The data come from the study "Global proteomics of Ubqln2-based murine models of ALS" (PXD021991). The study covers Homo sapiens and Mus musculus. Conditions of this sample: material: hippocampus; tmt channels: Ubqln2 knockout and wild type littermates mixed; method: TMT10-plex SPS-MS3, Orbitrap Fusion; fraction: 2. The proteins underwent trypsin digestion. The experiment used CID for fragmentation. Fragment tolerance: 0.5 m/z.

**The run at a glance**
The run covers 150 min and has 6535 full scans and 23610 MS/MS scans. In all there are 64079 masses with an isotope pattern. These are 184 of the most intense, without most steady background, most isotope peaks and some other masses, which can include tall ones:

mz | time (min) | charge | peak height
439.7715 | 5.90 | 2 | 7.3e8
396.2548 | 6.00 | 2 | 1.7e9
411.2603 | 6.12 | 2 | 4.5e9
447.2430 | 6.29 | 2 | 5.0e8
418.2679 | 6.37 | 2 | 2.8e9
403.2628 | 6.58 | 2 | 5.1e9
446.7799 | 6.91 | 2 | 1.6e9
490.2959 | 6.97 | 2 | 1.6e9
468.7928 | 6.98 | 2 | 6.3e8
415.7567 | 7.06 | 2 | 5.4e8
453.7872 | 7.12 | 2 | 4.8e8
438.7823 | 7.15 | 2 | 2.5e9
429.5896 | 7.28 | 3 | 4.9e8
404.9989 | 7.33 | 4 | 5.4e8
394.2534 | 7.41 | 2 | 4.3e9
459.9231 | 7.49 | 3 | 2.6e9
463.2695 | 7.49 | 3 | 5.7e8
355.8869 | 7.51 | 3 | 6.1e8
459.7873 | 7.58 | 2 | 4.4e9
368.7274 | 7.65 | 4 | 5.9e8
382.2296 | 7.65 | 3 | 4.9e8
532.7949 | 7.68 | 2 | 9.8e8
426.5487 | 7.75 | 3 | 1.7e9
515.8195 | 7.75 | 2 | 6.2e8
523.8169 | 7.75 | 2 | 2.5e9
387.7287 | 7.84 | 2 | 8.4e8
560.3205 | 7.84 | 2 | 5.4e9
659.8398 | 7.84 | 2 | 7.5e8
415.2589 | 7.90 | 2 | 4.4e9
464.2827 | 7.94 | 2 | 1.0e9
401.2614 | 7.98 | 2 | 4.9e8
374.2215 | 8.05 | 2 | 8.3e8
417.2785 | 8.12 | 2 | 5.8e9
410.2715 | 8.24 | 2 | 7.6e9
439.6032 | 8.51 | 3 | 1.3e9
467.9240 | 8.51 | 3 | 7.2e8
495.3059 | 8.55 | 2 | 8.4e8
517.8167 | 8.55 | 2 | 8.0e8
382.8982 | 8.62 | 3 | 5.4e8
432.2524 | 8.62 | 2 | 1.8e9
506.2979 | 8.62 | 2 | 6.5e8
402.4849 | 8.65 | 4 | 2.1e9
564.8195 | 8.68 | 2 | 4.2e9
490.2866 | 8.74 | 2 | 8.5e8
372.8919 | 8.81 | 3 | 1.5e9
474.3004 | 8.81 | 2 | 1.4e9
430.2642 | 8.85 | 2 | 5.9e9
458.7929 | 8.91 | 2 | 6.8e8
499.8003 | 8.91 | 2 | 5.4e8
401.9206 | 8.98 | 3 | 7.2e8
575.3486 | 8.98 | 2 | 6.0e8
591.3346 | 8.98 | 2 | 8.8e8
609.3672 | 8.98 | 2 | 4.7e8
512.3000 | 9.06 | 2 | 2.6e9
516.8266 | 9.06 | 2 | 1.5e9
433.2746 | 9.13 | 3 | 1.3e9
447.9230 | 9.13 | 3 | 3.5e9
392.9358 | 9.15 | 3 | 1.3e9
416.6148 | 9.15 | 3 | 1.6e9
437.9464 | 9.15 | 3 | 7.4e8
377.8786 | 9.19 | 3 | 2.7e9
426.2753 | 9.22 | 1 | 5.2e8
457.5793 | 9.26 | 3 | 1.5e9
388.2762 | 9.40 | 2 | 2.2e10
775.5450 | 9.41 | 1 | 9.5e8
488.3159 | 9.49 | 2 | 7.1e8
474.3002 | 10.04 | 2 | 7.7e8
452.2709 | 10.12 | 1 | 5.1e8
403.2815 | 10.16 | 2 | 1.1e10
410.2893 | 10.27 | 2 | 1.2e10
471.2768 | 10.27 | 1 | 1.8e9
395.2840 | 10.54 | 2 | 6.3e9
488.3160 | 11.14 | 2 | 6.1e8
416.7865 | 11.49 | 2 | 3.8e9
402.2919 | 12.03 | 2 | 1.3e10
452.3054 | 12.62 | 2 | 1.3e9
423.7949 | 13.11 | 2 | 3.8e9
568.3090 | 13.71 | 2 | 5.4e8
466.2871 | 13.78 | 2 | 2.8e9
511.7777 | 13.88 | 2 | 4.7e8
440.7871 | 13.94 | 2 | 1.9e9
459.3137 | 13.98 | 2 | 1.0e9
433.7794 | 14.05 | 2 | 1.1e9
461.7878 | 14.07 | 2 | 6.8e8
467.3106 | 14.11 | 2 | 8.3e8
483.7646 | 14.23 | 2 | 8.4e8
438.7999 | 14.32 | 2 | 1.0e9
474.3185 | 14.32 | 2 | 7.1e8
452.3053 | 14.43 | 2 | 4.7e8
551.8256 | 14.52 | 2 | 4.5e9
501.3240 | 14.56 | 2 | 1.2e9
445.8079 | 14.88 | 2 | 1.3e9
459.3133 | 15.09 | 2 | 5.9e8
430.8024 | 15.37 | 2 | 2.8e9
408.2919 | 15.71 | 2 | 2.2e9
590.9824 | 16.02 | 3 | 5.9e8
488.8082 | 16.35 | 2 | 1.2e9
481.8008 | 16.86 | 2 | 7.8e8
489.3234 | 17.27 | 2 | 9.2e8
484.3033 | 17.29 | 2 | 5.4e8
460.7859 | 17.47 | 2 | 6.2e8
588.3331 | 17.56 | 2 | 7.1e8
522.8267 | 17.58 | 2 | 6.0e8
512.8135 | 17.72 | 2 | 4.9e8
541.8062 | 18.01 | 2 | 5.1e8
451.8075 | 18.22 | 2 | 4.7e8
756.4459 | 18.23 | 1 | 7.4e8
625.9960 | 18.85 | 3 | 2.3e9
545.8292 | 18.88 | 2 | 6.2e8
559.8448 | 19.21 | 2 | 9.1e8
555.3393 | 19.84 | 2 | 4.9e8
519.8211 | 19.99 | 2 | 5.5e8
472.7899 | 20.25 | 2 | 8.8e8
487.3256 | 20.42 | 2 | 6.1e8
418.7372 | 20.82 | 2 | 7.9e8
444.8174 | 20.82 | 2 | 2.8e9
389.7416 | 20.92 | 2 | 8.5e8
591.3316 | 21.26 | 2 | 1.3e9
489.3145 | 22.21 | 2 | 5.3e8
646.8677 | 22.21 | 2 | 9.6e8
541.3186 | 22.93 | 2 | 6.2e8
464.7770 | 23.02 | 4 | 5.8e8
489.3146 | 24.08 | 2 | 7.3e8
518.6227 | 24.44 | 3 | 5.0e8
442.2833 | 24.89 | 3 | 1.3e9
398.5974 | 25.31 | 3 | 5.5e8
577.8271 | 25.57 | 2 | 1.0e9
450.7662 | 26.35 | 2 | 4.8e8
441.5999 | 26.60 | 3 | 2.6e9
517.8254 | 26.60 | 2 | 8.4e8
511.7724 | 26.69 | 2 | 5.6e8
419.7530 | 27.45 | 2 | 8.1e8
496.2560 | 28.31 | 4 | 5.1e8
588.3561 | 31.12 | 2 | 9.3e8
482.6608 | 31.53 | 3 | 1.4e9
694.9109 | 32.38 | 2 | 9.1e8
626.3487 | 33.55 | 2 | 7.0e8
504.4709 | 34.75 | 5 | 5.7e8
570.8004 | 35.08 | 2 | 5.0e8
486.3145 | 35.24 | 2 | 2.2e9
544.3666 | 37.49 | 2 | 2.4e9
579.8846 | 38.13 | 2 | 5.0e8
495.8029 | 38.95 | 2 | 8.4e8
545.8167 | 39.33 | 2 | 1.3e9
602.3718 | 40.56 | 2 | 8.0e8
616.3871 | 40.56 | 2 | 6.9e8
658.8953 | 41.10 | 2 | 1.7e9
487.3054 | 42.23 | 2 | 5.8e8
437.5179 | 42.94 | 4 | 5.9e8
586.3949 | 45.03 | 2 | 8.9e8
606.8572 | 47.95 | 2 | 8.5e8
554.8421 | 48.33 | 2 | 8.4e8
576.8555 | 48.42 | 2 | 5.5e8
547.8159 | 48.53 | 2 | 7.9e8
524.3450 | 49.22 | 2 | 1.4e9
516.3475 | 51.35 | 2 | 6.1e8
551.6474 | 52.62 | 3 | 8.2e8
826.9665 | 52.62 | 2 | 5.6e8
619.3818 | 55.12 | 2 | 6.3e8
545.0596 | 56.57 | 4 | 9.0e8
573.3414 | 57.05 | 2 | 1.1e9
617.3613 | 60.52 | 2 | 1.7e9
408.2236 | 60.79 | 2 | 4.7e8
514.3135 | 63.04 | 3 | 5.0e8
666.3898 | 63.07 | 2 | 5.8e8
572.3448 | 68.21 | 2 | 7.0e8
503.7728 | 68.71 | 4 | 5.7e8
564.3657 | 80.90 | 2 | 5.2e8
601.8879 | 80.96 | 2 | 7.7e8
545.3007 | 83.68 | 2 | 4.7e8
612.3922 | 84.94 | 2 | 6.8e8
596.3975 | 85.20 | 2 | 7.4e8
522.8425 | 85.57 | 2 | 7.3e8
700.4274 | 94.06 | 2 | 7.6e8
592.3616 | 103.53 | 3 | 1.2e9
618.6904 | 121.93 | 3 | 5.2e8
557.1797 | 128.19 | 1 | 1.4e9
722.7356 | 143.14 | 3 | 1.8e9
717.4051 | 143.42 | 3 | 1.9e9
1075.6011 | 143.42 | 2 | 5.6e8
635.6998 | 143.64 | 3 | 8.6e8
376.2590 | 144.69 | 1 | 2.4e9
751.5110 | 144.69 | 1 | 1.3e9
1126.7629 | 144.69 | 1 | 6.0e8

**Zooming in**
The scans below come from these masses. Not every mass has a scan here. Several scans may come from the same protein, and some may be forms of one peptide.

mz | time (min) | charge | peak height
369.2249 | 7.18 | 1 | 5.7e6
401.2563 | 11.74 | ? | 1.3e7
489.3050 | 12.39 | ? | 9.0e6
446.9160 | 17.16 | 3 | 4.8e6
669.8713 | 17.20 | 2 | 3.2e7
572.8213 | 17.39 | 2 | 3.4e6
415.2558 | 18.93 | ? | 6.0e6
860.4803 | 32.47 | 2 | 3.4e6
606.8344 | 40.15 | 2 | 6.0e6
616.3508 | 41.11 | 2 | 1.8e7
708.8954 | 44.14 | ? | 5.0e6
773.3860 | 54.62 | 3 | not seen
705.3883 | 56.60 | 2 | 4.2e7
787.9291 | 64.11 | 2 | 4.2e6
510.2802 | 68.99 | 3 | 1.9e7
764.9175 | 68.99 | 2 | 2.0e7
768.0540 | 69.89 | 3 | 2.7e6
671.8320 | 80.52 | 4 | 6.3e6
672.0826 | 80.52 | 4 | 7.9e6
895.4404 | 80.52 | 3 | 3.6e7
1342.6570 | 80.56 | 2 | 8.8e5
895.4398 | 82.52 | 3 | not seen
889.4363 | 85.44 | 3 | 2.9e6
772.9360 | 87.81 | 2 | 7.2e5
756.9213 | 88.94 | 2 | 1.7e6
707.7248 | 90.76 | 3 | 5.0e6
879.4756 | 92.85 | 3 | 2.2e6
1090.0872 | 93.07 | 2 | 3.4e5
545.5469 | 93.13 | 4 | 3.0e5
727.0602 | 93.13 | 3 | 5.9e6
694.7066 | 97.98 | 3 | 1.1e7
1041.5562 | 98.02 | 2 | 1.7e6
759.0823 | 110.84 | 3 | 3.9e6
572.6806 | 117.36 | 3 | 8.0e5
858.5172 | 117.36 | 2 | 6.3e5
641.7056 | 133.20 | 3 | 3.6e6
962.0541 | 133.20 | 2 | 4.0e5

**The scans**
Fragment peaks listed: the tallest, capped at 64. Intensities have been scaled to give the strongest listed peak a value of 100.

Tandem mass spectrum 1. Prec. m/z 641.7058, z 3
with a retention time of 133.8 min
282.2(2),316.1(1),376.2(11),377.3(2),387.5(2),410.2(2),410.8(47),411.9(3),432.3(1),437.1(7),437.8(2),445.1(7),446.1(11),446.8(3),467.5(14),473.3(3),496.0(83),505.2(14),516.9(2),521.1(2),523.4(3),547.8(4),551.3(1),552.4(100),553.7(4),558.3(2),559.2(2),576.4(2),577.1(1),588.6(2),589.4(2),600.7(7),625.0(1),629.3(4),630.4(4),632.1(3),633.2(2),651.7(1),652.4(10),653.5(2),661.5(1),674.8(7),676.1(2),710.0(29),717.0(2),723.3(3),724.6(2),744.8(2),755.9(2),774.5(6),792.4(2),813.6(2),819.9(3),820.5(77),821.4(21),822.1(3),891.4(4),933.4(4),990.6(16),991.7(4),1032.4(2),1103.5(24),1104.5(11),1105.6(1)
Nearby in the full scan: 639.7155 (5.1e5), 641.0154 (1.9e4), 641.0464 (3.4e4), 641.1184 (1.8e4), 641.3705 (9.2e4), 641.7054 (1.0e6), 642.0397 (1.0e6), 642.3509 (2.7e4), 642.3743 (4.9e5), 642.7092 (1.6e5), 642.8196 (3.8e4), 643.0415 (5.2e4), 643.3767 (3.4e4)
Best hit: [TMT6plex]-EAFQSVVLPAFEK[TMT6plex] 0.99
Annotated peaks: 376.2 y1 | 505.2 y2 | 652.4 y3 | 723.3 y4 | 820.5 y5 | 410.8 y5²⁺ | 933.4 y6 | 467.5 y6²⁺ | 1032.4 y7 | 792.4 b5 | 891.4 b6 | 446.1 b6²⁺ | 990.6 b7 | 496.0 b7²⁺ | 1103.5 b8 | 552.4 b8²⁺ | 710.0 b11²⁺ | 559.2 b3-H2O | 377.3 y1 13C | 653.5 y3 13C | 821.4 y5 13C | 991.7 b7 13C | 1104.5 b8 13C

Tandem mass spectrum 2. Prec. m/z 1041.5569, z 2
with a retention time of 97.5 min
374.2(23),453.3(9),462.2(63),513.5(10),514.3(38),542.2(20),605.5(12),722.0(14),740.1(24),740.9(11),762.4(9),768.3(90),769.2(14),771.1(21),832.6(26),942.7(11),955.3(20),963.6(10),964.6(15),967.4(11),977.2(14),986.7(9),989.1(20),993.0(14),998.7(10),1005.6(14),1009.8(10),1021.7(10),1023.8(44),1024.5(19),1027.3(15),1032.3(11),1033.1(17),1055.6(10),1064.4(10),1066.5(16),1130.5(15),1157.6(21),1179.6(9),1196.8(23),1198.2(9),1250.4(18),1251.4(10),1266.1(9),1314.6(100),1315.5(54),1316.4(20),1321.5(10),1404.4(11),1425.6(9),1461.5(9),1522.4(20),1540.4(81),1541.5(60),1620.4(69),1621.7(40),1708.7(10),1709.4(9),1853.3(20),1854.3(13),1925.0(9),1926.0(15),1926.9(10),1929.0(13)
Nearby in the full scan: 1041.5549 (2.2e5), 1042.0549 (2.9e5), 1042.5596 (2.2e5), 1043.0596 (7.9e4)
Best hit: [TMT6plex]-SGPAPEPSGGLAAALDSSLR 0.99
Annotated peaks: 462.2 y4 | 1130.5 y12 | 1314.6 y14 | 1540.4 y16 | 771.1 y16²⁺ | 1708.7 y18 | 374.2 b2 | 542.2 b4 | 768.3 b6 | 1066.5 b10 | 1179.6 b11 | 1250.4 b12 | 1321.5 b13 | 1425.6 y15-H2O | 453.3 b3-H2O | 514.3 a4 | 1032.3 precursor-H2O²⁺ | 769.2 b6 13C | 1251.4 b12 13C | 1315.5 y14 13C | 1541.5 y16 13C

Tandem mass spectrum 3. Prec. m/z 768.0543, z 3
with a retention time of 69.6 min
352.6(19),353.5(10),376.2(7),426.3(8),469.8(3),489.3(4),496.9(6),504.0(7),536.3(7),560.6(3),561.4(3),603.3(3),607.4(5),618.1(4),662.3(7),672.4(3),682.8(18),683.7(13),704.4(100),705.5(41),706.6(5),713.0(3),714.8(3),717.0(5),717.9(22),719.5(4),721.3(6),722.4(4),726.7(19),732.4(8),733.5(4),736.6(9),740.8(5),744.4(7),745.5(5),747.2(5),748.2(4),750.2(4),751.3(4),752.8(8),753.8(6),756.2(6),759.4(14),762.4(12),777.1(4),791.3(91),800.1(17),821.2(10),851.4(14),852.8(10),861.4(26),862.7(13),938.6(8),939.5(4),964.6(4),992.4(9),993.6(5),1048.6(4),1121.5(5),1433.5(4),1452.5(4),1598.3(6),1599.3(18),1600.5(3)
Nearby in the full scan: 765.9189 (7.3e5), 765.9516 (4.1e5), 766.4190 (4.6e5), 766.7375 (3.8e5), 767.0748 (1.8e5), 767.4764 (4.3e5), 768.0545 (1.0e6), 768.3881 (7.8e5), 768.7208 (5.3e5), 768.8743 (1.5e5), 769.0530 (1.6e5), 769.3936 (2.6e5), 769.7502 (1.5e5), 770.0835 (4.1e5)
Best hit: [TMT6plex]-ASSSTVVMQDESFPAC[Carbamidomethyl]K[TMT6plex] 0.99
Annotated peaks: 376.2 y1 | 536.3 y2 | 607.4 y3 | 704.4 y4 | 352.6 y4²⁺ | 851.4 y5 | 426.3 y5²⁺ | 938.6 y6 | 469.8 y6²⁺ | 721.3 y10²⁺ | 762.4 b6 | 861.4 b7 | 496.9 b8²⁺ | 682.8 b11²⁺ | 726.7 b12²⁺ | 800.1 b13²⁺ | 744.4 b6-H2O | 791.3 b13-H2O²⁺ | 992.4 b8 or y16-H2O²⁺ | 705.5 y4 13C | 939.5 y6 13C

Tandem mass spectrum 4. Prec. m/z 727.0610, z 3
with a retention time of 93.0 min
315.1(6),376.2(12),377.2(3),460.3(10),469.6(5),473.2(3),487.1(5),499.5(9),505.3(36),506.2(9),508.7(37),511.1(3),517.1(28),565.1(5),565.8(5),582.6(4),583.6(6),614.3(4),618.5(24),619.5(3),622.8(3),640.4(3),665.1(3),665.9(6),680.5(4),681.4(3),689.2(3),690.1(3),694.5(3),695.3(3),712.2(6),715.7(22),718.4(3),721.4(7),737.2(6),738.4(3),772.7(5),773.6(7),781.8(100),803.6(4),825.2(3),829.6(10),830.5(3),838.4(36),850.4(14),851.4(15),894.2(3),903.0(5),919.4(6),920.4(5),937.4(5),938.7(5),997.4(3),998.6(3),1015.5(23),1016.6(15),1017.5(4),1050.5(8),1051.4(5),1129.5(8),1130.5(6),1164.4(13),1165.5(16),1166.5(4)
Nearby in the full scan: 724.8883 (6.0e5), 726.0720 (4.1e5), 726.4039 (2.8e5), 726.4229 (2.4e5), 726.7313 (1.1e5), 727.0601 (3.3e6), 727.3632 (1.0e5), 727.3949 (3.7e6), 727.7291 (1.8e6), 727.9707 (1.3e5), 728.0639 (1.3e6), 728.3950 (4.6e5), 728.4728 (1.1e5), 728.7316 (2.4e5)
Best hit: [TMT6plex]-GTYDAISLNPDNAIEK[TMT6plex] 0.99
Annotated peaks: 376.2 y1 | 505.3 y2 | 618.5 y3 | 1015.5 y7 | 508.7 y7²⁺ | 1129.5 y8 | 737.2 b5 | 850.4 b6 | 937.4 b7 | 1050.5 b8 | 1164.4 b9 | 781.8 b13²⁺ | 838.4 b14²⁺ | 919.4 b7-H2O | 377.2 y1 13C | 506.2 y2 13C | 619.5 y3 13C | 1016.6 y7 13C | 1051.4 b8 13C | 1130.5 y8 13C

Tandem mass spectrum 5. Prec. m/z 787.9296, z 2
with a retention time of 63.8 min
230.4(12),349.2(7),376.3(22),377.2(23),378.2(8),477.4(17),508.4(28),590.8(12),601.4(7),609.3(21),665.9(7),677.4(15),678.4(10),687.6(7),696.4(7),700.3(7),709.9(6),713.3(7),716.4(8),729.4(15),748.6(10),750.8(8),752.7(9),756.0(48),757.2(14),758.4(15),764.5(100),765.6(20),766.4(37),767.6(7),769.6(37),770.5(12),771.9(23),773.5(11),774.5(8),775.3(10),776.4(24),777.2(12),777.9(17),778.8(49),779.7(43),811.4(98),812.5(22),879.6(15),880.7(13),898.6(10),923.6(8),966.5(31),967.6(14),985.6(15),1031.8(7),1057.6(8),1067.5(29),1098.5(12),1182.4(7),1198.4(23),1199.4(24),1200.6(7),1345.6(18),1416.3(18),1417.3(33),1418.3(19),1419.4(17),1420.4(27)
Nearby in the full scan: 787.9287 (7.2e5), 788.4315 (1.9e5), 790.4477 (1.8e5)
Best hit: [TMT6plex]-FMTSDSSLTK[TMT6plex] 0.99
Annotated peaks: 376.3 y1 | 477.4 y2 | 677.4 y4 | 764.5 y5 | 879.6 y6 | 966.5 y7 | 1067.5 y8 | 377.2 b1 | 508.4 b2 | 609.3 b3 | 696.4 b4 | 811.4 b5 | 985.6 b7 | 1098.5 b8 | 1199.4 b9 | 590.8 y9-H2O²⁺ | 349.2 a1 | 778.8 precursor-H2O²⁺ | 378.2 b1 13C | 765.6 y5 13C | 812.5 b5 13C | 967.6 y7 13C | 1200.6 b9 13C

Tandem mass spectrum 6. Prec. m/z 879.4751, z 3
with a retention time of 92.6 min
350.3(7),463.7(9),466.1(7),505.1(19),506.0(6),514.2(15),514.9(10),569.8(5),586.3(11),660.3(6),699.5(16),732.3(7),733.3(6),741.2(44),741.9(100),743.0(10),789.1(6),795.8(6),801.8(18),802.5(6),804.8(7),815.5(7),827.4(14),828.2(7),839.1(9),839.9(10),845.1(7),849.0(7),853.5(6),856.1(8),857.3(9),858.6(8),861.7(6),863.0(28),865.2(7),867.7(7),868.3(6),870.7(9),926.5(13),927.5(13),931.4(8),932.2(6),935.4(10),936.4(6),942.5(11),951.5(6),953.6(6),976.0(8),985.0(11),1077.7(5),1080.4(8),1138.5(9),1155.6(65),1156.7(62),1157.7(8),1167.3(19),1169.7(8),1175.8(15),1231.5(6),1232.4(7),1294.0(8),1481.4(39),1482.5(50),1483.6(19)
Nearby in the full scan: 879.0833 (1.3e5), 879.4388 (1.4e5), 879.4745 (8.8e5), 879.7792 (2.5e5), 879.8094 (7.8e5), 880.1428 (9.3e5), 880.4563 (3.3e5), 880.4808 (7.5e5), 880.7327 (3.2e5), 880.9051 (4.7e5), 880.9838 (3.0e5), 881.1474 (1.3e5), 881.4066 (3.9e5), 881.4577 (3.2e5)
Best hit: [TMT6plex]-PSTAIQVTQPPASVLEQEQVER 0.90
Annotated peaks: 660.3 y5 | 1481.4 y13 | 741.2 y13²⁺ | 856.1 y15²⁺ | 586.3 b4 | 699.5 b5 | 827.4 b6 | 926.5 b7 | 463.7 b7²⁺ | 1167.3 b20²⁺ | 1231.5 b21²⁺ | 732.3 y13-H2O²⁺ | 1138.5 b9-NH3 | 514.2 y4-NH3 or b8²⁺ | 1155.6 b9 or y21²⁺ | 828.2 b6 13C

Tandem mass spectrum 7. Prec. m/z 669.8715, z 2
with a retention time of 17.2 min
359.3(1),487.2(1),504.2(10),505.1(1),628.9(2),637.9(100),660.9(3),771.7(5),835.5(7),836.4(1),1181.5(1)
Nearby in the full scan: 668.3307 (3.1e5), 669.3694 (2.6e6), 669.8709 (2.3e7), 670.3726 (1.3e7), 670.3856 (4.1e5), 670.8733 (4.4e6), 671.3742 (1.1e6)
Best hit: [TMT6plex]-EM[Oxidation]TLDQK[TMT6plex] 0.90
Annotated peaks: 504.2 y2 | 835.5 b5 | 660.9 precursor-H2O²⁺ | 505.1 y2 13C | 836.4 b5 13C

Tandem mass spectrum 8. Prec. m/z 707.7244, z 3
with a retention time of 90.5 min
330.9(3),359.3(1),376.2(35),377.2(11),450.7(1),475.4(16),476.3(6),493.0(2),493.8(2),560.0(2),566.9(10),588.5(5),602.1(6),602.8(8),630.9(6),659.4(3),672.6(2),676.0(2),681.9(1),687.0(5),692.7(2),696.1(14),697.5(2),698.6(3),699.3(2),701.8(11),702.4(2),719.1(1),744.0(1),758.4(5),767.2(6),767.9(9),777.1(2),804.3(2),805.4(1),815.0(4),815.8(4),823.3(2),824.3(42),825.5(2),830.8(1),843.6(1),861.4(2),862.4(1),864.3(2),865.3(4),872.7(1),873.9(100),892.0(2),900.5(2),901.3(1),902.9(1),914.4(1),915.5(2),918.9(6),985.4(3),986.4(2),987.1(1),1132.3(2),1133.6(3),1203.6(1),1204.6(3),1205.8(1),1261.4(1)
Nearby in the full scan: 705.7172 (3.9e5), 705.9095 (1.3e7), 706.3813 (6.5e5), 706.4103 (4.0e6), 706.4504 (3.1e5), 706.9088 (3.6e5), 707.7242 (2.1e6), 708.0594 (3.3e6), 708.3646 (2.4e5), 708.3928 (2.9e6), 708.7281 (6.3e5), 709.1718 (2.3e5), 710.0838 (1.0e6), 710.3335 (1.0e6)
Best hit: [TMT6plex]-IAEENGAAFAGGTDLVK[TMT6plex] 0.99
Annotated peaks: 376.2 y1 | 475.4 y2 | 588.5 y3 | 861.4 y6 | 985.4 b8 | 566.9 b9²⁺ | 602.8 b10²⁺ | 824.3 b15²⁺ | 873.9 b16²⁺ | 900.5 y7-H2O | 560.0 y9-H2O²⁺ | 815.0 b15-H2O²⁺ | 701.8 precursor-H2O³⁺ | 377.2 y1 13C | 476.3 y2 13C | 862.4 y6 13C | 901.3 y7-H2O 13C | 986.4 b8 13C

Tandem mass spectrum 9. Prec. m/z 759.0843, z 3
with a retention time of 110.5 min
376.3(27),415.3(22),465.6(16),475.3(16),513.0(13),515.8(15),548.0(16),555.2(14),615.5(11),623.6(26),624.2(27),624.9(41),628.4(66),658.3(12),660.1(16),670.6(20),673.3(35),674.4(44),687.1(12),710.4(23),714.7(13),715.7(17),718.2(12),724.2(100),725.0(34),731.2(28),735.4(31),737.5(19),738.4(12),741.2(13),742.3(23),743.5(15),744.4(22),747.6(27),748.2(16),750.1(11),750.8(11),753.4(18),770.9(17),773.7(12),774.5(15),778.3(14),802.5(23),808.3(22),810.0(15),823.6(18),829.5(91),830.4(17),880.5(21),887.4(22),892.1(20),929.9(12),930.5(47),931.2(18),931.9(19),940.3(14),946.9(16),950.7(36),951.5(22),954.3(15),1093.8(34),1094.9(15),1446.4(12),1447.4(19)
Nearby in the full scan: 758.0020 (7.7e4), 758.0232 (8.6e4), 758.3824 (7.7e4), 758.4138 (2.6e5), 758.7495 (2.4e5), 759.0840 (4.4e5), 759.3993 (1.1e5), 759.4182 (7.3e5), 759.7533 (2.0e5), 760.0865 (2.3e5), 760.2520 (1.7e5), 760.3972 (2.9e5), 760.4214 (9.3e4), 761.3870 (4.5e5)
Best hit: [TMT6plex]-WTPVSM[Oxidation]ADLVTPEQVK[TMT6plex] 0.90
Annotated peaks: 376.3 y1 | 475.3 y2 | 829.5 y5 | 415.3 y5²⁺ | 930.5 y6 | 880.5 y14²⁺ | 624.2 b9²⁺ | 673.3 b10²⁺ | 724.2 b11²⁺ | 950.7 b15²⁺ | 892.1 b14-H2O²⁺ | 753.4 precursor-H2O³⁺ | 830.4 y5 13C

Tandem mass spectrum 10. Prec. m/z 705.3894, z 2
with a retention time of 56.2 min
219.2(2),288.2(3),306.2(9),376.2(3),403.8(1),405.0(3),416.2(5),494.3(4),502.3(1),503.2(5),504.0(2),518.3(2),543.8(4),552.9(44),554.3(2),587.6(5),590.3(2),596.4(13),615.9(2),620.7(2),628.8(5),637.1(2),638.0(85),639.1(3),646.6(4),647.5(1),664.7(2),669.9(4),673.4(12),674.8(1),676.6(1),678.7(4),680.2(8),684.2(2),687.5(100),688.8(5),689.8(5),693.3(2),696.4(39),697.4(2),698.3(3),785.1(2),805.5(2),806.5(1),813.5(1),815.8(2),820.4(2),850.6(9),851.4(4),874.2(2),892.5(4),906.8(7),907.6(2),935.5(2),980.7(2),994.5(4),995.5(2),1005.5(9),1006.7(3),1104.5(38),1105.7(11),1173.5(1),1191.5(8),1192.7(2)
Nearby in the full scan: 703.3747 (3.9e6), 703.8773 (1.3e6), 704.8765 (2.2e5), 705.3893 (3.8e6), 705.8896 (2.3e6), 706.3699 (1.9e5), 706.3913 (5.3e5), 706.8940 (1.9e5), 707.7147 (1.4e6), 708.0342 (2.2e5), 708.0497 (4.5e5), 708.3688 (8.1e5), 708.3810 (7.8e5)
Best hit: [TMT6plex]-SVSSGSGTLVSTV 0.99
Annotated peaks: 306.2 y3 | 518.3 y5 | 820.4 y9 | 994.5 y11 | 416.2 b2 | 503.2 b3 | 590.3 b4 | 892.5 b8 | 1005.5 b9 | 1104.5 b10 | 1191.5 b11 | 288.2 y3-H2O | 696.4 precursor-H2O²⁺ | 995.5 y11 13C | 1006.7 b9 13C | 1192.7 b11 13C

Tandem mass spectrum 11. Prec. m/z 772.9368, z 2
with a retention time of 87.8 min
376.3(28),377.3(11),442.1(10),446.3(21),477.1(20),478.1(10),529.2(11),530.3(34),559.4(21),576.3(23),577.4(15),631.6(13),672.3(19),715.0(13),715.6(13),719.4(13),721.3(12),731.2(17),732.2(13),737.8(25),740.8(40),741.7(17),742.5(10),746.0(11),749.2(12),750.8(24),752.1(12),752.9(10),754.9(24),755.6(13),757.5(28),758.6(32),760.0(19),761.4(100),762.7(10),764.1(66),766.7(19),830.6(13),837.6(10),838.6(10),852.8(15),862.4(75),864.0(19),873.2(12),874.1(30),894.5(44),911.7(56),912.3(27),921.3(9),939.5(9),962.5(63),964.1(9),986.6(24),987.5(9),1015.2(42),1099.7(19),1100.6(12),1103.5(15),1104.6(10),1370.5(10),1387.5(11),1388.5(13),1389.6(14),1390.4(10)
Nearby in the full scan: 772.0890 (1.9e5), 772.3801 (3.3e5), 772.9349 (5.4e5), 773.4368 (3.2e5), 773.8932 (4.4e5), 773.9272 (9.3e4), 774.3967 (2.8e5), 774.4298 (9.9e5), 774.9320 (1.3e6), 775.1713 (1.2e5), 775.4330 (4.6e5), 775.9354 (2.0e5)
Best hit: [TMT6plex]-SEILGTWSPAVR 0.90
Annotated peaks: 442.1 y4 | 529.2 y5 | 986.6 y9 | 1099.7 y10 | 446.3 b2 | 559.4 b3 | 672.3 b4 | 830.6 b6 | 1103.5 b8 | 764.1 precursor-H2O²⁺ | 987.5 y9 13C | 1100.6 y10 13C | 1104.6 b8 13C

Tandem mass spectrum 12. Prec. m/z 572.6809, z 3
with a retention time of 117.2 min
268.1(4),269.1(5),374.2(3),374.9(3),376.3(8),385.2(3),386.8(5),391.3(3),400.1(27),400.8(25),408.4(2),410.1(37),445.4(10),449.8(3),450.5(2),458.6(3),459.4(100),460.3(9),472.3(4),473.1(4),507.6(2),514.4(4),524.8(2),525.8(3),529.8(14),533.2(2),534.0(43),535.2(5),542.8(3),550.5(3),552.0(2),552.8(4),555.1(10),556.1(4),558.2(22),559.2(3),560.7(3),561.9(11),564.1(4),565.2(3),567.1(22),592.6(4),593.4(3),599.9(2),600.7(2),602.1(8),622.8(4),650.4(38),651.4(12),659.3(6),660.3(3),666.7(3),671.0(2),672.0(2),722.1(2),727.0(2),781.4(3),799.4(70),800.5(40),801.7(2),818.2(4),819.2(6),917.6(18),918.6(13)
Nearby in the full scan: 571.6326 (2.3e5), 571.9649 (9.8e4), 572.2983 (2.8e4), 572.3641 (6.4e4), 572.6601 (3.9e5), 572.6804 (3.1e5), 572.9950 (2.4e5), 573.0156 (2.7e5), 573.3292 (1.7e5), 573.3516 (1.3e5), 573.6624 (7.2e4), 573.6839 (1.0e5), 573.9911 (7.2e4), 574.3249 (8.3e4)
Best hit: [TMT6plex]-LPPIPAVPTSEPLR 0.90
Annotated peaks: 385.2 y3 | 514.4 y4 | 799.4 y7 | 400.1 y7²⁺ | 534.0 y10²⁺ | 650.4 b4 | 917.6 b7 | 459.4 b7²⁺ | 558.2 b9²⁺ | 567.1 precursor-H2O³⁺ | 651.4 b4 13C | 800.5 y7 13C | 918.6 b7 13C

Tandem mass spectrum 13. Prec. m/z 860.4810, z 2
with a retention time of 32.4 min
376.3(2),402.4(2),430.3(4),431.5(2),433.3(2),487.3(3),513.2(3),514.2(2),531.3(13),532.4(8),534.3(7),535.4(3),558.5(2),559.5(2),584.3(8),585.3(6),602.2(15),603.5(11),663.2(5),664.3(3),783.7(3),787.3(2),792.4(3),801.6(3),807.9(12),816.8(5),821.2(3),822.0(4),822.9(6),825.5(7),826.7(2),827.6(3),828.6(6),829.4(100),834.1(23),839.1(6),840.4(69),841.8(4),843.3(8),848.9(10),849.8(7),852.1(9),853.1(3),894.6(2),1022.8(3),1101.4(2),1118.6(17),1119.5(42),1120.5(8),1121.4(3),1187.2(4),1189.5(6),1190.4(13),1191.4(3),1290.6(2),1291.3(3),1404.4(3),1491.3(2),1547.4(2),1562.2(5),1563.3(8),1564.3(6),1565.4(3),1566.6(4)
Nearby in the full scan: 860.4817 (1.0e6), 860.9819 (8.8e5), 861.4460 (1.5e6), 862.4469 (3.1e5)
Best hit: [TMT6plex]-SLTAPQTEETGK[TMT6plex] 0.90
Annotated peaks: 376.3 y1 | 433.3 y2 | 534.3 y3 | 663.2 y4 | 792.4 y5 | 1118.6 y8 | 1189.5 y9 | 1290.6 y10 | 430.3 b2 | 531.3 b3 | 602.2 b4 | 584.3 b4-H2O | 402.4 a2 | 535.4 y3 13C | 664.3 y4 13C

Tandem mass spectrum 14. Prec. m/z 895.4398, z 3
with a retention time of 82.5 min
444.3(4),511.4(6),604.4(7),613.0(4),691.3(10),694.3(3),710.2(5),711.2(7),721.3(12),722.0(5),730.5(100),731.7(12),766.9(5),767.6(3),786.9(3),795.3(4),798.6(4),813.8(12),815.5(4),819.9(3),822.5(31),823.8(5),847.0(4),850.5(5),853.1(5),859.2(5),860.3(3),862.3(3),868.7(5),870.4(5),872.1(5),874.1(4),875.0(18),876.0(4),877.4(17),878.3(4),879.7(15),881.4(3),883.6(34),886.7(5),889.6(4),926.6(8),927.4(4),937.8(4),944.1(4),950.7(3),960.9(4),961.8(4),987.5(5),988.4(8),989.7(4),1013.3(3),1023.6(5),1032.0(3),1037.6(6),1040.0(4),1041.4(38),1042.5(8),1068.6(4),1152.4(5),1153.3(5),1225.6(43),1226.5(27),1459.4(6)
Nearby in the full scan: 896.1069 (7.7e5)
Best hit: [TMT6plex]-APISLSQDPSPPLN[Deamidated]GSTTSC[Carbamidomethyl]GPDR 0.85
Annotated peaks: 444.3 y4 | 691.3 y6 | 1037.6 y10 | 1152.4 y11 | 730.5 y14²⁺ | 822.5 y16²⁺ | 879.7 y17²⁺ | 944.1 y18²⁺ | 987.5 y19²⁺ | 511.4 b3 | 798.6 b6 | 926.6 b7 | 1225.6 b10 | 853.1 b15²⁺ | 721.3 y14-H2O²⁺ | 1023.6 b8-H2O | 988.4 b18-H2O²⁺ | 813.8 y16-H2O²⁺ or y16-NH3²⁺ | 1041.4 b19²⁺ or b8 | 927.4 b7 13C | 1226.5 b10 13C

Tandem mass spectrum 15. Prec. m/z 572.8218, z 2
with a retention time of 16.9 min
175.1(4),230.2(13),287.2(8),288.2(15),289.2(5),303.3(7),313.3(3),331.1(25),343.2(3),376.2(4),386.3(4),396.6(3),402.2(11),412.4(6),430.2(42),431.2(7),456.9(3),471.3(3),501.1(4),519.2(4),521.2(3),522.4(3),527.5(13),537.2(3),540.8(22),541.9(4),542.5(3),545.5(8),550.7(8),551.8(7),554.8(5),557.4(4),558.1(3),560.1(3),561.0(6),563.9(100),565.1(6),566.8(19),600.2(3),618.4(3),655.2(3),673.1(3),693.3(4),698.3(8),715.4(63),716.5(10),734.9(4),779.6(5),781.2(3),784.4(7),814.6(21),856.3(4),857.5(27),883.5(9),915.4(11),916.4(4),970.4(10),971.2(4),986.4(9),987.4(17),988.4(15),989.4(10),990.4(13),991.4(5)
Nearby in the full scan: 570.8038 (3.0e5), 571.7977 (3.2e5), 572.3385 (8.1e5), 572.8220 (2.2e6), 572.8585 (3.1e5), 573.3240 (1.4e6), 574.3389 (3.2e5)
Best hit: [TMT6plex]-TVPPC[Carbamidomethyl]VSR 0.99
Annotated peaks: 175.1 y1 | 521.2 y4 | 618.4 y5 | 715.4 y6 | 814.6 y7 | 331.1 b1 | 430.2 b2 | 527.5 b3 | 784.4 b5 | 883.5 b6 | 970.4 b7 | 343.2 y3-H2O | 600.2 y5-H2O | 698.3 y6-NH3 | 412.4 b2-H2O | 303.3 a1 | 402.2 a2 | 563.9 precursor-H2O²⁺ | 431.2 b2 13C | 716.5 y6 13C | 971.2 b7 13C

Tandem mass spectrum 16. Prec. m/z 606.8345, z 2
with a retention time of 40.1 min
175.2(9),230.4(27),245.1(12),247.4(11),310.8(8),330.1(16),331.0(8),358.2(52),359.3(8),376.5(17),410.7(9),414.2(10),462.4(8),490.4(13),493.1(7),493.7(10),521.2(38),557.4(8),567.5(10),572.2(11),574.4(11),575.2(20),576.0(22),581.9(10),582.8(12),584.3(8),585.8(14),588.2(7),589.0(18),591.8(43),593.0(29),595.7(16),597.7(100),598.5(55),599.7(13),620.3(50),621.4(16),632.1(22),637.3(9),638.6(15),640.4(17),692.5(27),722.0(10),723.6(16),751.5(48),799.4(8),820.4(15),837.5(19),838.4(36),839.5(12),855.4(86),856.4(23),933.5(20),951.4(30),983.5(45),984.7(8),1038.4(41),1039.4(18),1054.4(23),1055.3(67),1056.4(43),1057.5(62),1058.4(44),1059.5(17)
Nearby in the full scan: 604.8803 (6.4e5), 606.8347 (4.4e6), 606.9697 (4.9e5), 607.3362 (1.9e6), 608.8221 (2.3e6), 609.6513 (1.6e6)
Best hit: [TMT6plex]-QYVMSLSR 0.99
Annotated peaks: 855.4 y7 | 358.2 b1 | 521.2 b2 | 620.3 b3 | 751.5 b4 | 838.4 b5 | 951.4 b6 | 1038.4 b7 | 245.1 y2-NH3 | 820.4 b5-H2O | 933.5 b6-H2O | 330.1 a1 | 493.1 a2 | 597.7 precursor-H2O²⁺ | 359.3 b1 13C | 621.4 b3 13C | 839.5 b5 13C | 856.4 y7 13C | 1039.4 b7 13C

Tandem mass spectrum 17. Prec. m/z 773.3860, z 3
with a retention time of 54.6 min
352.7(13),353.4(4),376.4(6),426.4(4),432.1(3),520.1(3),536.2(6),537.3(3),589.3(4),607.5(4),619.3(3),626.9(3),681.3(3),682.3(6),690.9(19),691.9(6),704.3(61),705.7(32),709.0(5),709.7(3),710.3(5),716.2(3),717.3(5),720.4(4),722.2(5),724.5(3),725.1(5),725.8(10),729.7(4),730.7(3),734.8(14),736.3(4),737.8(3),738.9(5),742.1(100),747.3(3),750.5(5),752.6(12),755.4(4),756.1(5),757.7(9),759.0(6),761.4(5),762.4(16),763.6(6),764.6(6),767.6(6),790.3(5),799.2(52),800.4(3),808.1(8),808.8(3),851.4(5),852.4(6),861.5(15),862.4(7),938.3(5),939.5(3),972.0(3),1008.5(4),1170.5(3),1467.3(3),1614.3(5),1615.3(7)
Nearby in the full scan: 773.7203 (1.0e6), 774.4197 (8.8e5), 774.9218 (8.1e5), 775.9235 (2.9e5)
Relative to scan 3, the neutral mass is about 16.00 Da heavier. Recurring here: scan 3's b6, b7, y1, y2, y4, y4²⁺ and y5. Moved by the same mass, divided by the ion's charge: scan 3's b11²⁺ to 690.9, b12²⁺ to 734.8, b13²⁺ to 808.1.
Best hit: [TMT6plex]-ASSSTVVM[Oxidation]QDESFPAC[Carbamidomethyl]K[TMT6plex] 0.99
Annotated peaks: 376.4 y1 | 536.2 y2 | 704.3 y4 | 352.7 y4²⁺ | 851.4 y5 | 762.4 b6 | 861.5 b7 | 1008.5 b8 | 690.9 b11²⁺ | 734.8 b12²⁺ | 808.1 b13²⁺ | 972.0 b16²⁺ | 589.3 y3-H2O | 799.2 b13-H2O²⁺ | 725.8 b12-H2O²⁺ or b12-NH3²⁺ | 862.4 b7 13C

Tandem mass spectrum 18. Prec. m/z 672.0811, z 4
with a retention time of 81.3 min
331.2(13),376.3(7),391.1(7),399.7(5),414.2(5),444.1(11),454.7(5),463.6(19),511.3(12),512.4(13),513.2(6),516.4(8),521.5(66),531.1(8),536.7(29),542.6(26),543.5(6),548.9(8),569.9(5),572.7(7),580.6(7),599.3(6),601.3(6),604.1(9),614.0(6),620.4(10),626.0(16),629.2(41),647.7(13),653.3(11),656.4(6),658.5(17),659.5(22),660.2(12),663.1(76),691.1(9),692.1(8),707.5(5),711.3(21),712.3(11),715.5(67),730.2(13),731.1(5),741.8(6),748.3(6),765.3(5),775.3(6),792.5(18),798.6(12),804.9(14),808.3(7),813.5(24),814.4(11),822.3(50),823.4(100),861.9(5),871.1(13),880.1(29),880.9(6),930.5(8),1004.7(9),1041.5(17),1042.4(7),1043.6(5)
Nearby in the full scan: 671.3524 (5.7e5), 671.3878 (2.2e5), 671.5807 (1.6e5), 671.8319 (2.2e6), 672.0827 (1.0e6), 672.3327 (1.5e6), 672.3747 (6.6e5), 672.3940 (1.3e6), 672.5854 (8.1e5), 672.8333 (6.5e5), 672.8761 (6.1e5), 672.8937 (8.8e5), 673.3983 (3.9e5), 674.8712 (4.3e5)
Best hit: [TMT6plex]-APISLSQDPSPPLN[Deamidated]GSTTSC[Carbamidomethyl]GPDR selected as M+1 0.85
Annotated peaks: 444.1 y4 | 604.1 y5 | 691.1 y6 | 792.5 y7 | 822.3 y16²⁺ | 880.1 y17²⁺ | 511.3 b3 | 711.3 b5 | 798.6 b6 | 1041.5 b8 | 521.5 b8²⁺ | 775.3 y7-NH3 | 871.1 y17-H2O²⁺ | 712.3 b5 13C | 1042.4 b8 13C

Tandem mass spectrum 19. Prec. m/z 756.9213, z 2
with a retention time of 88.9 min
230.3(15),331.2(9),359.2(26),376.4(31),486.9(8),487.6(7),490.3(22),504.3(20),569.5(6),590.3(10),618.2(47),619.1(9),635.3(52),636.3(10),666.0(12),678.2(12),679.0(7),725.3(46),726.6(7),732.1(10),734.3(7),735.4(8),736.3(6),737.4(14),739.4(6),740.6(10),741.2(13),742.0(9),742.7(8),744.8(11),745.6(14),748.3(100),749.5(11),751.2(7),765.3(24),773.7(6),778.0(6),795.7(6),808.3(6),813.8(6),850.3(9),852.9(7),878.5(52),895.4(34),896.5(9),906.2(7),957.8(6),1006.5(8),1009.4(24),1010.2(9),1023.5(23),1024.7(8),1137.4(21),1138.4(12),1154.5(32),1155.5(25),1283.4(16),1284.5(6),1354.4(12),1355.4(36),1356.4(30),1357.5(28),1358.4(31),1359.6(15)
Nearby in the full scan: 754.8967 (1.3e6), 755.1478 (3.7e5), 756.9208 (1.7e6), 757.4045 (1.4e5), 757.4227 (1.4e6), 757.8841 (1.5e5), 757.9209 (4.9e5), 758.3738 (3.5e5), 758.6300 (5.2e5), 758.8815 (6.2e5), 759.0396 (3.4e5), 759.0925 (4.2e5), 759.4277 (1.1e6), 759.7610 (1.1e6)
Best hit: [TMT6plex]-EMQFLMQK[TMT6plex] 0.99
Annotated peaks: 376.4 y1 | 504.3 y2 | 635.3 y3 | 895.4 y5 | 1023.5 y6 | 1154.5 y7 | 359.2 b1 | 490.3 b2 | 618.2 b3 | 765.3 b4 | 878.5 b5 | 1009.4 b6 | 1137.4 b7 | 1006.5 y6-NH3 | 331.2 a1 | 590.3 a3 | 737.4 a4 | 619.1 b3 13C | 636.3 y3 13C | 896.5 y5 13C | 1010.2 b6 13C | 1138.4 b7 13C | 1155.5 y7 13C

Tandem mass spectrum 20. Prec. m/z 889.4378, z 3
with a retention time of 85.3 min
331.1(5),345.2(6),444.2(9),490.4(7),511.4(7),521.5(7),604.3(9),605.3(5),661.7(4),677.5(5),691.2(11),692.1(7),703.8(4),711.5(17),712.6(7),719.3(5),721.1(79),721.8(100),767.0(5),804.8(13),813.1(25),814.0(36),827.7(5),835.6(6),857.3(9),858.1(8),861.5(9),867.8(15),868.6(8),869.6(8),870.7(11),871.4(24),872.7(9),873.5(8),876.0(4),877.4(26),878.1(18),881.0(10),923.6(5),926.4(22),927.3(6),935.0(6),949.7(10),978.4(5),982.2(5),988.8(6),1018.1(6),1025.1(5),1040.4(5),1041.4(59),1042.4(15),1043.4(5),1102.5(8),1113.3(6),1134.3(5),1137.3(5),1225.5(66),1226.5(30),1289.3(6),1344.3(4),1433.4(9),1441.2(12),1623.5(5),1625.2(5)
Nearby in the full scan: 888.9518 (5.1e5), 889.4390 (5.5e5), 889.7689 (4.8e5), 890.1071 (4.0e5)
Against scan 14, this peptide measures about 18.01 Da lighter. The peaks in common include scan 14's b3, b7, b10, y4 and y6. Shifted by that mass, divided by the ion's charge: scan 14's y11 to 1134.3, y14²⁺ to 721.8, y16²⁺ to 813.1, y17²⁺ to 870.7, y18²⁺ to 935.0.
Best hit: [TMT6plex]-APISLSQDPSPPLN[Ammonia-loss]GSTTSC[Carbamidomethyl]GPDR 0.65
Annotated peaks: 444.2 y4 | 604.3 y5 | 691.2 y6 | 1134.3 y11 | 1344.3 y13 | 721.8 y14²⁺ | 813.1 y16²⁺ | 870.7 y17²⁺ | 935.0 y18²⁺ | 978.4 y19²⁺ | 511.4 b3 | 711.5 b5 | 926.4 b7 | 1041.4 b8 | 1225.5 b10 | 767.0 b13²⁺ | 804.8 y16-NH3²⁺ or y16-H2O²⁺ | 605.3 y5 13C | 712.6 b5 13C | 927.3 b7 13C | 1042.4 b8 13C | 1226.5 b10 13C

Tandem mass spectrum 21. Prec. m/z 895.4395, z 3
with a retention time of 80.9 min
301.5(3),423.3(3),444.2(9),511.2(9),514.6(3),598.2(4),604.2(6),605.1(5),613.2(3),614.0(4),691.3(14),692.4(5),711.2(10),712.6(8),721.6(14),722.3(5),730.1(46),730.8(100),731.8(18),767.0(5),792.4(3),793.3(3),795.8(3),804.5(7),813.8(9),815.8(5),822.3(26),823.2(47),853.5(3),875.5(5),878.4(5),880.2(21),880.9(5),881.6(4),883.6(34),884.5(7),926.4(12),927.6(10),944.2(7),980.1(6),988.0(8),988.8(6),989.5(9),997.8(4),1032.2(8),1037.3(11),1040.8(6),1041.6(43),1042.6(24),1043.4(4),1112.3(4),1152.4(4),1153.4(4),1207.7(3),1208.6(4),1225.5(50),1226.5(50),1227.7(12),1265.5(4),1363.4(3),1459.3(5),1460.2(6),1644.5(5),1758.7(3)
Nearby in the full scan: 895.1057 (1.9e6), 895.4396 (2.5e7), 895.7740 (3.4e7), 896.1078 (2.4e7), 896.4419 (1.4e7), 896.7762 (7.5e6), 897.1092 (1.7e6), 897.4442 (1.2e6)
The same precursor as scan 14, but 2 min earlier. Recurring here: that scan's b10, y4, y6, y10, y11, y14²⁺, y16²⁺ and y17²⁺.
Best hit: [TMT6plex]-APISLSQDPSPPLN[Deamidated]GSTTSC[Carbamidomethyl]GPDR 0.99
Annotated peaks: 444.2 y4 | 604.2 y5 | 691.3 y6 | 980.1 y9 | 1037.3 y10 | 1152.4 y11 | 1265.5 y12 | 730.1 y14²⁺ | 822.3 y16²⁺ | 1758.7 y17 | 880.2 y17²⁺ | 511.2 b3 | 598.2 b4 | 711.2 b5 | 926.4 b7 | 1225.5 b10 | 767.0 b13²⁺ | 1208.6 b10-NH3 | 1032.2 b19-H2O²⁺ | 721.6 y14-H2O²⁺ or y14-NH3²⁺ | 813.8 y16-NH3²⁺ or y16-H2O²⁺ | 692.4 y6 13C

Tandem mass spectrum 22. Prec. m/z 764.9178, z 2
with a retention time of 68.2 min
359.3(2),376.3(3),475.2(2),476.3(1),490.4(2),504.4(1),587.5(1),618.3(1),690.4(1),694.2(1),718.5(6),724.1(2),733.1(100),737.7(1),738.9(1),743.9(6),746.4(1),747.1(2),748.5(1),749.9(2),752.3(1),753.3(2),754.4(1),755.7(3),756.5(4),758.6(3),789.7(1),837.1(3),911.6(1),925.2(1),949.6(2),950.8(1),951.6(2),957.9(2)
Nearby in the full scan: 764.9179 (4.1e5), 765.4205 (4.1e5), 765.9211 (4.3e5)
Best hit: [TMT6plex]-EMQFLM[Oxidation]QK[TMT6plex] 0.90
Annotated peaks: 376.3 y1

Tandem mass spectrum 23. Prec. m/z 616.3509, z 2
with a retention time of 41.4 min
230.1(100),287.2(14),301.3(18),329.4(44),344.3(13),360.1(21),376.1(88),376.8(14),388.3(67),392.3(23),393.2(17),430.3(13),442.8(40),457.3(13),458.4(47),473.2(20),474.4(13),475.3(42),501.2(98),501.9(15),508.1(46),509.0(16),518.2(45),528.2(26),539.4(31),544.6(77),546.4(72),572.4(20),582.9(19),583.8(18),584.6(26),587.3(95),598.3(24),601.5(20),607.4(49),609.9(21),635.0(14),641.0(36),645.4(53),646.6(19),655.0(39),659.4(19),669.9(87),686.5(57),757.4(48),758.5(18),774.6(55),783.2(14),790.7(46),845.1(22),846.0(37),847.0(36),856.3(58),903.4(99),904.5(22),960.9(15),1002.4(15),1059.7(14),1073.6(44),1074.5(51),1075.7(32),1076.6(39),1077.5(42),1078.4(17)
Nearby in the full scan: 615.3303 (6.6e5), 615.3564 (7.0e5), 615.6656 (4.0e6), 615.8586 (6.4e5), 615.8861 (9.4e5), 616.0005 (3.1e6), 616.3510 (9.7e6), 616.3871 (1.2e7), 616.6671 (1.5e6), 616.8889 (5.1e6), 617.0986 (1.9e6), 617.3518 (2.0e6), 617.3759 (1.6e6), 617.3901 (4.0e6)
Best hit: no confident match

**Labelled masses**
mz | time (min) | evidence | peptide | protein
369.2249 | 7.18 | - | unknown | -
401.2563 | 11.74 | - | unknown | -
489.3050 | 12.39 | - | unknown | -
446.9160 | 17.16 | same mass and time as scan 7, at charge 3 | [TMT6plex]-EM[Oxidation]TLDQK[TMT6plex] | Map1a
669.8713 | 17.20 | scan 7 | [TMT6plex]-EM[Oxidation]TLDQK[TMT6plex] | Map1a
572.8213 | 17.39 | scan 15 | [TMT6plex]-TVPPC[Carbamidomethyl]VSR | Edc4
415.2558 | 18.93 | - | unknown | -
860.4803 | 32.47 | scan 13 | [TMT6plex]-SLTAPQTEETGK[TMT6plex] | Map1a
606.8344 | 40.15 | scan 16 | [TMT6plex]-QYVMSLSR | Eef1akmt2
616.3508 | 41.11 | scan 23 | unknown | -
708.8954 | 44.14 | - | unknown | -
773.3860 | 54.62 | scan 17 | [TMT6plex]-ASSSTVVM[Oxidation]QDESFPAC[Carbamidomethyl]K[TMT6plex] | Map1a (or a close relative)
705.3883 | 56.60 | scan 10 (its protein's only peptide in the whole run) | [TMT6plex]-SVSSGSGTLVSTV | Baiap2 (or a close relative) (rests on one peptide)
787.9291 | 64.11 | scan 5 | [TMT6plex]-FMTSDSSLTK[TMT6plex] | Map1a
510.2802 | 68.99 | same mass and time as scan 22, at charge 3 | [TMT6plex]-EMQFLM[Oxidation]QK[TMT6plex] | Map1a
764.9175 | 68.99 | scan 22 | [TMT6plex]-EMQFLM[Oxidation]QK[TMT6plex] | Map1a
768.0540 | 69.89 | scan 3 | [TMT6plex]-ASSSTVVMQDESFPAC[Carbamidomethyl]K[TMT6plex] | Map1a (or a close relative)
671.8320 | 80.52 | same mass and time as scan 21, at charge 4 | [TMT6plex]-APISLSQDPSPPLN[Deamidated]GSTTSC[Carbamidomethyl]GPDR | Map1a
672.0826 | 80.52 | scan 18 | [TMT6plex]-APISLSQDPSPPLN[Deamidated]GSTTSC[Carbamidomethyl]GPDR selected as M+1 | Map1a
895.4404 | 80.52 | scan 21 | [TMT6plex]-APISLSQDPSPPLN[Deamidated]GSTTSC[Carbamidomethyl]GPDR | Map1a
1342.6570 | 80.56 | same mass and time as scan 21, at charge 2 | [TMT6plex]-APISLSQDPSPPLN[Deamidated]GSTTSC[Carbamidomethyl]GPDR | Map1a
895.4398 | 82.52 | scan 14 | [TMT6plex]-APISLSQDPSPPLN[Deamidated]GSTTSC[Carbamidomethyl]GPDR | Map1a
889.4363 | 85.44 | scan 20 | [TMT6plex]-APISLSQDPSPPLN[Ammonia-loss]GSTTSC[Carbamidomethyl]GPDR (uncertain) | Map1a, if the peptide is right
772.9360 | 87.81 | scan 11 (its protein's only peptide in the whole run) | [TMT6plex]-SEILGTWSPAVR | Paxip1 (rests on one peptide)
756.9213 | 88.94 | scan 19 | [TMT6plex]-EMQFLMQK[TMT6plex] | Map1a
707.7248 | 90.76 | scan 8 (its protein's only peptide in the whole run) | [TMT6plex]-IAEENGAAFAGGTDLVK[TMT6plex] | Mrpl1 (rests on one peptide)
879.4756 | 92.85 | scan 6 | [TMT6plex]-PSTAIQVTQPPASVLEQEQVER | Map1a
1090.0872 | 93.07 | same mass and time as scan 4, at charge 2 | [TMT6plex]-GTYDAISLNPDNAIEK[TMT6plex] | Eef1akmt2
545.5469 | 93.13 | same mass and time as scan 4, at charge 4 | [TMT6plex]-GTYDAISLNPDNAIEK[TMT6plex] | Eef1akmt2
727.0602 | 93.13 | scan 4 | [TMT6plex]-GTYDAISLNPDNAIEK[TMT6plex] | Eef1akmt2
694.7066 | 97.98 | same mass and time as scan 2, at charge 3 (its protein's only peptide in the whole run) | [TMT6plex]-SGPAPEPSGGLAAALDSSLR | Ttc9b (rests on one peptide)
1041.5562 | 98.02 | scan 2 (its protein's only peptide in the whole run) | [TMT6plex]-SGPAPEPSGGLAAALDSSLR | Ttc9b (rests on one peptide)
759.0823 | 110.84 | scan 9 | [TMT6plex]-WTPVSM[Oxidation]ADLVTPEQVK[TMT6plex] | Gak
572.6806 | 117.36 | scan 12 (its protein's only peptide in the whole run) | [TMT6plex]-LPPIPAVPTSEPLR | Spag1 (rests on one peptide)
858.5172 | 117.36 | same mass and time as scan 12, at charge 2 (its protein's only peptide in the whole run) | [TMT6plex]-LPPIPAVPTSEPLR | Spag1 (rests on one peptide)
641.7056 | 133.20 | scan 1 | [TMT6plex]-EAFQSVVLPAFEK[TMT6plex] | Edc4
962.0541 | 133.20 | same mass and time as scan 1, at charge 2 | [TMT6plex]-EAFQSVVLPAFEK[TMT6plex] | Edc4

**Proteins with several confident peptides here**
- Scans 1 and 15: 2 peptides of Enhancer of mRNA-decapping protein 4 (Edc4, Q3UJB9). These scans cover residues 1055-1062 and 1121-1133 of its 1406 residues.
- Scans 3, 5, 6, 7, 13, 14, 17, 18, 19, 21 and 22: 7 peptides of Microtubule-associated protein 1A (Map1a, Q9QYR6). These scans cover residues 211-218, 569-590, 852-863, 1300-1309, 1573-1579, 2039-2062 and 2757-2773 of its 2776 residues. 1 of the peptides could also come from a close relative. Scan 20 may belong here too.
- Scans 4 and 16: 2 peptides of EEF1A lysine methyltransferase 2 (Eef1akmt2, Q9D853). These scans cover residues 154-169 and 172-179 of its 244 residues.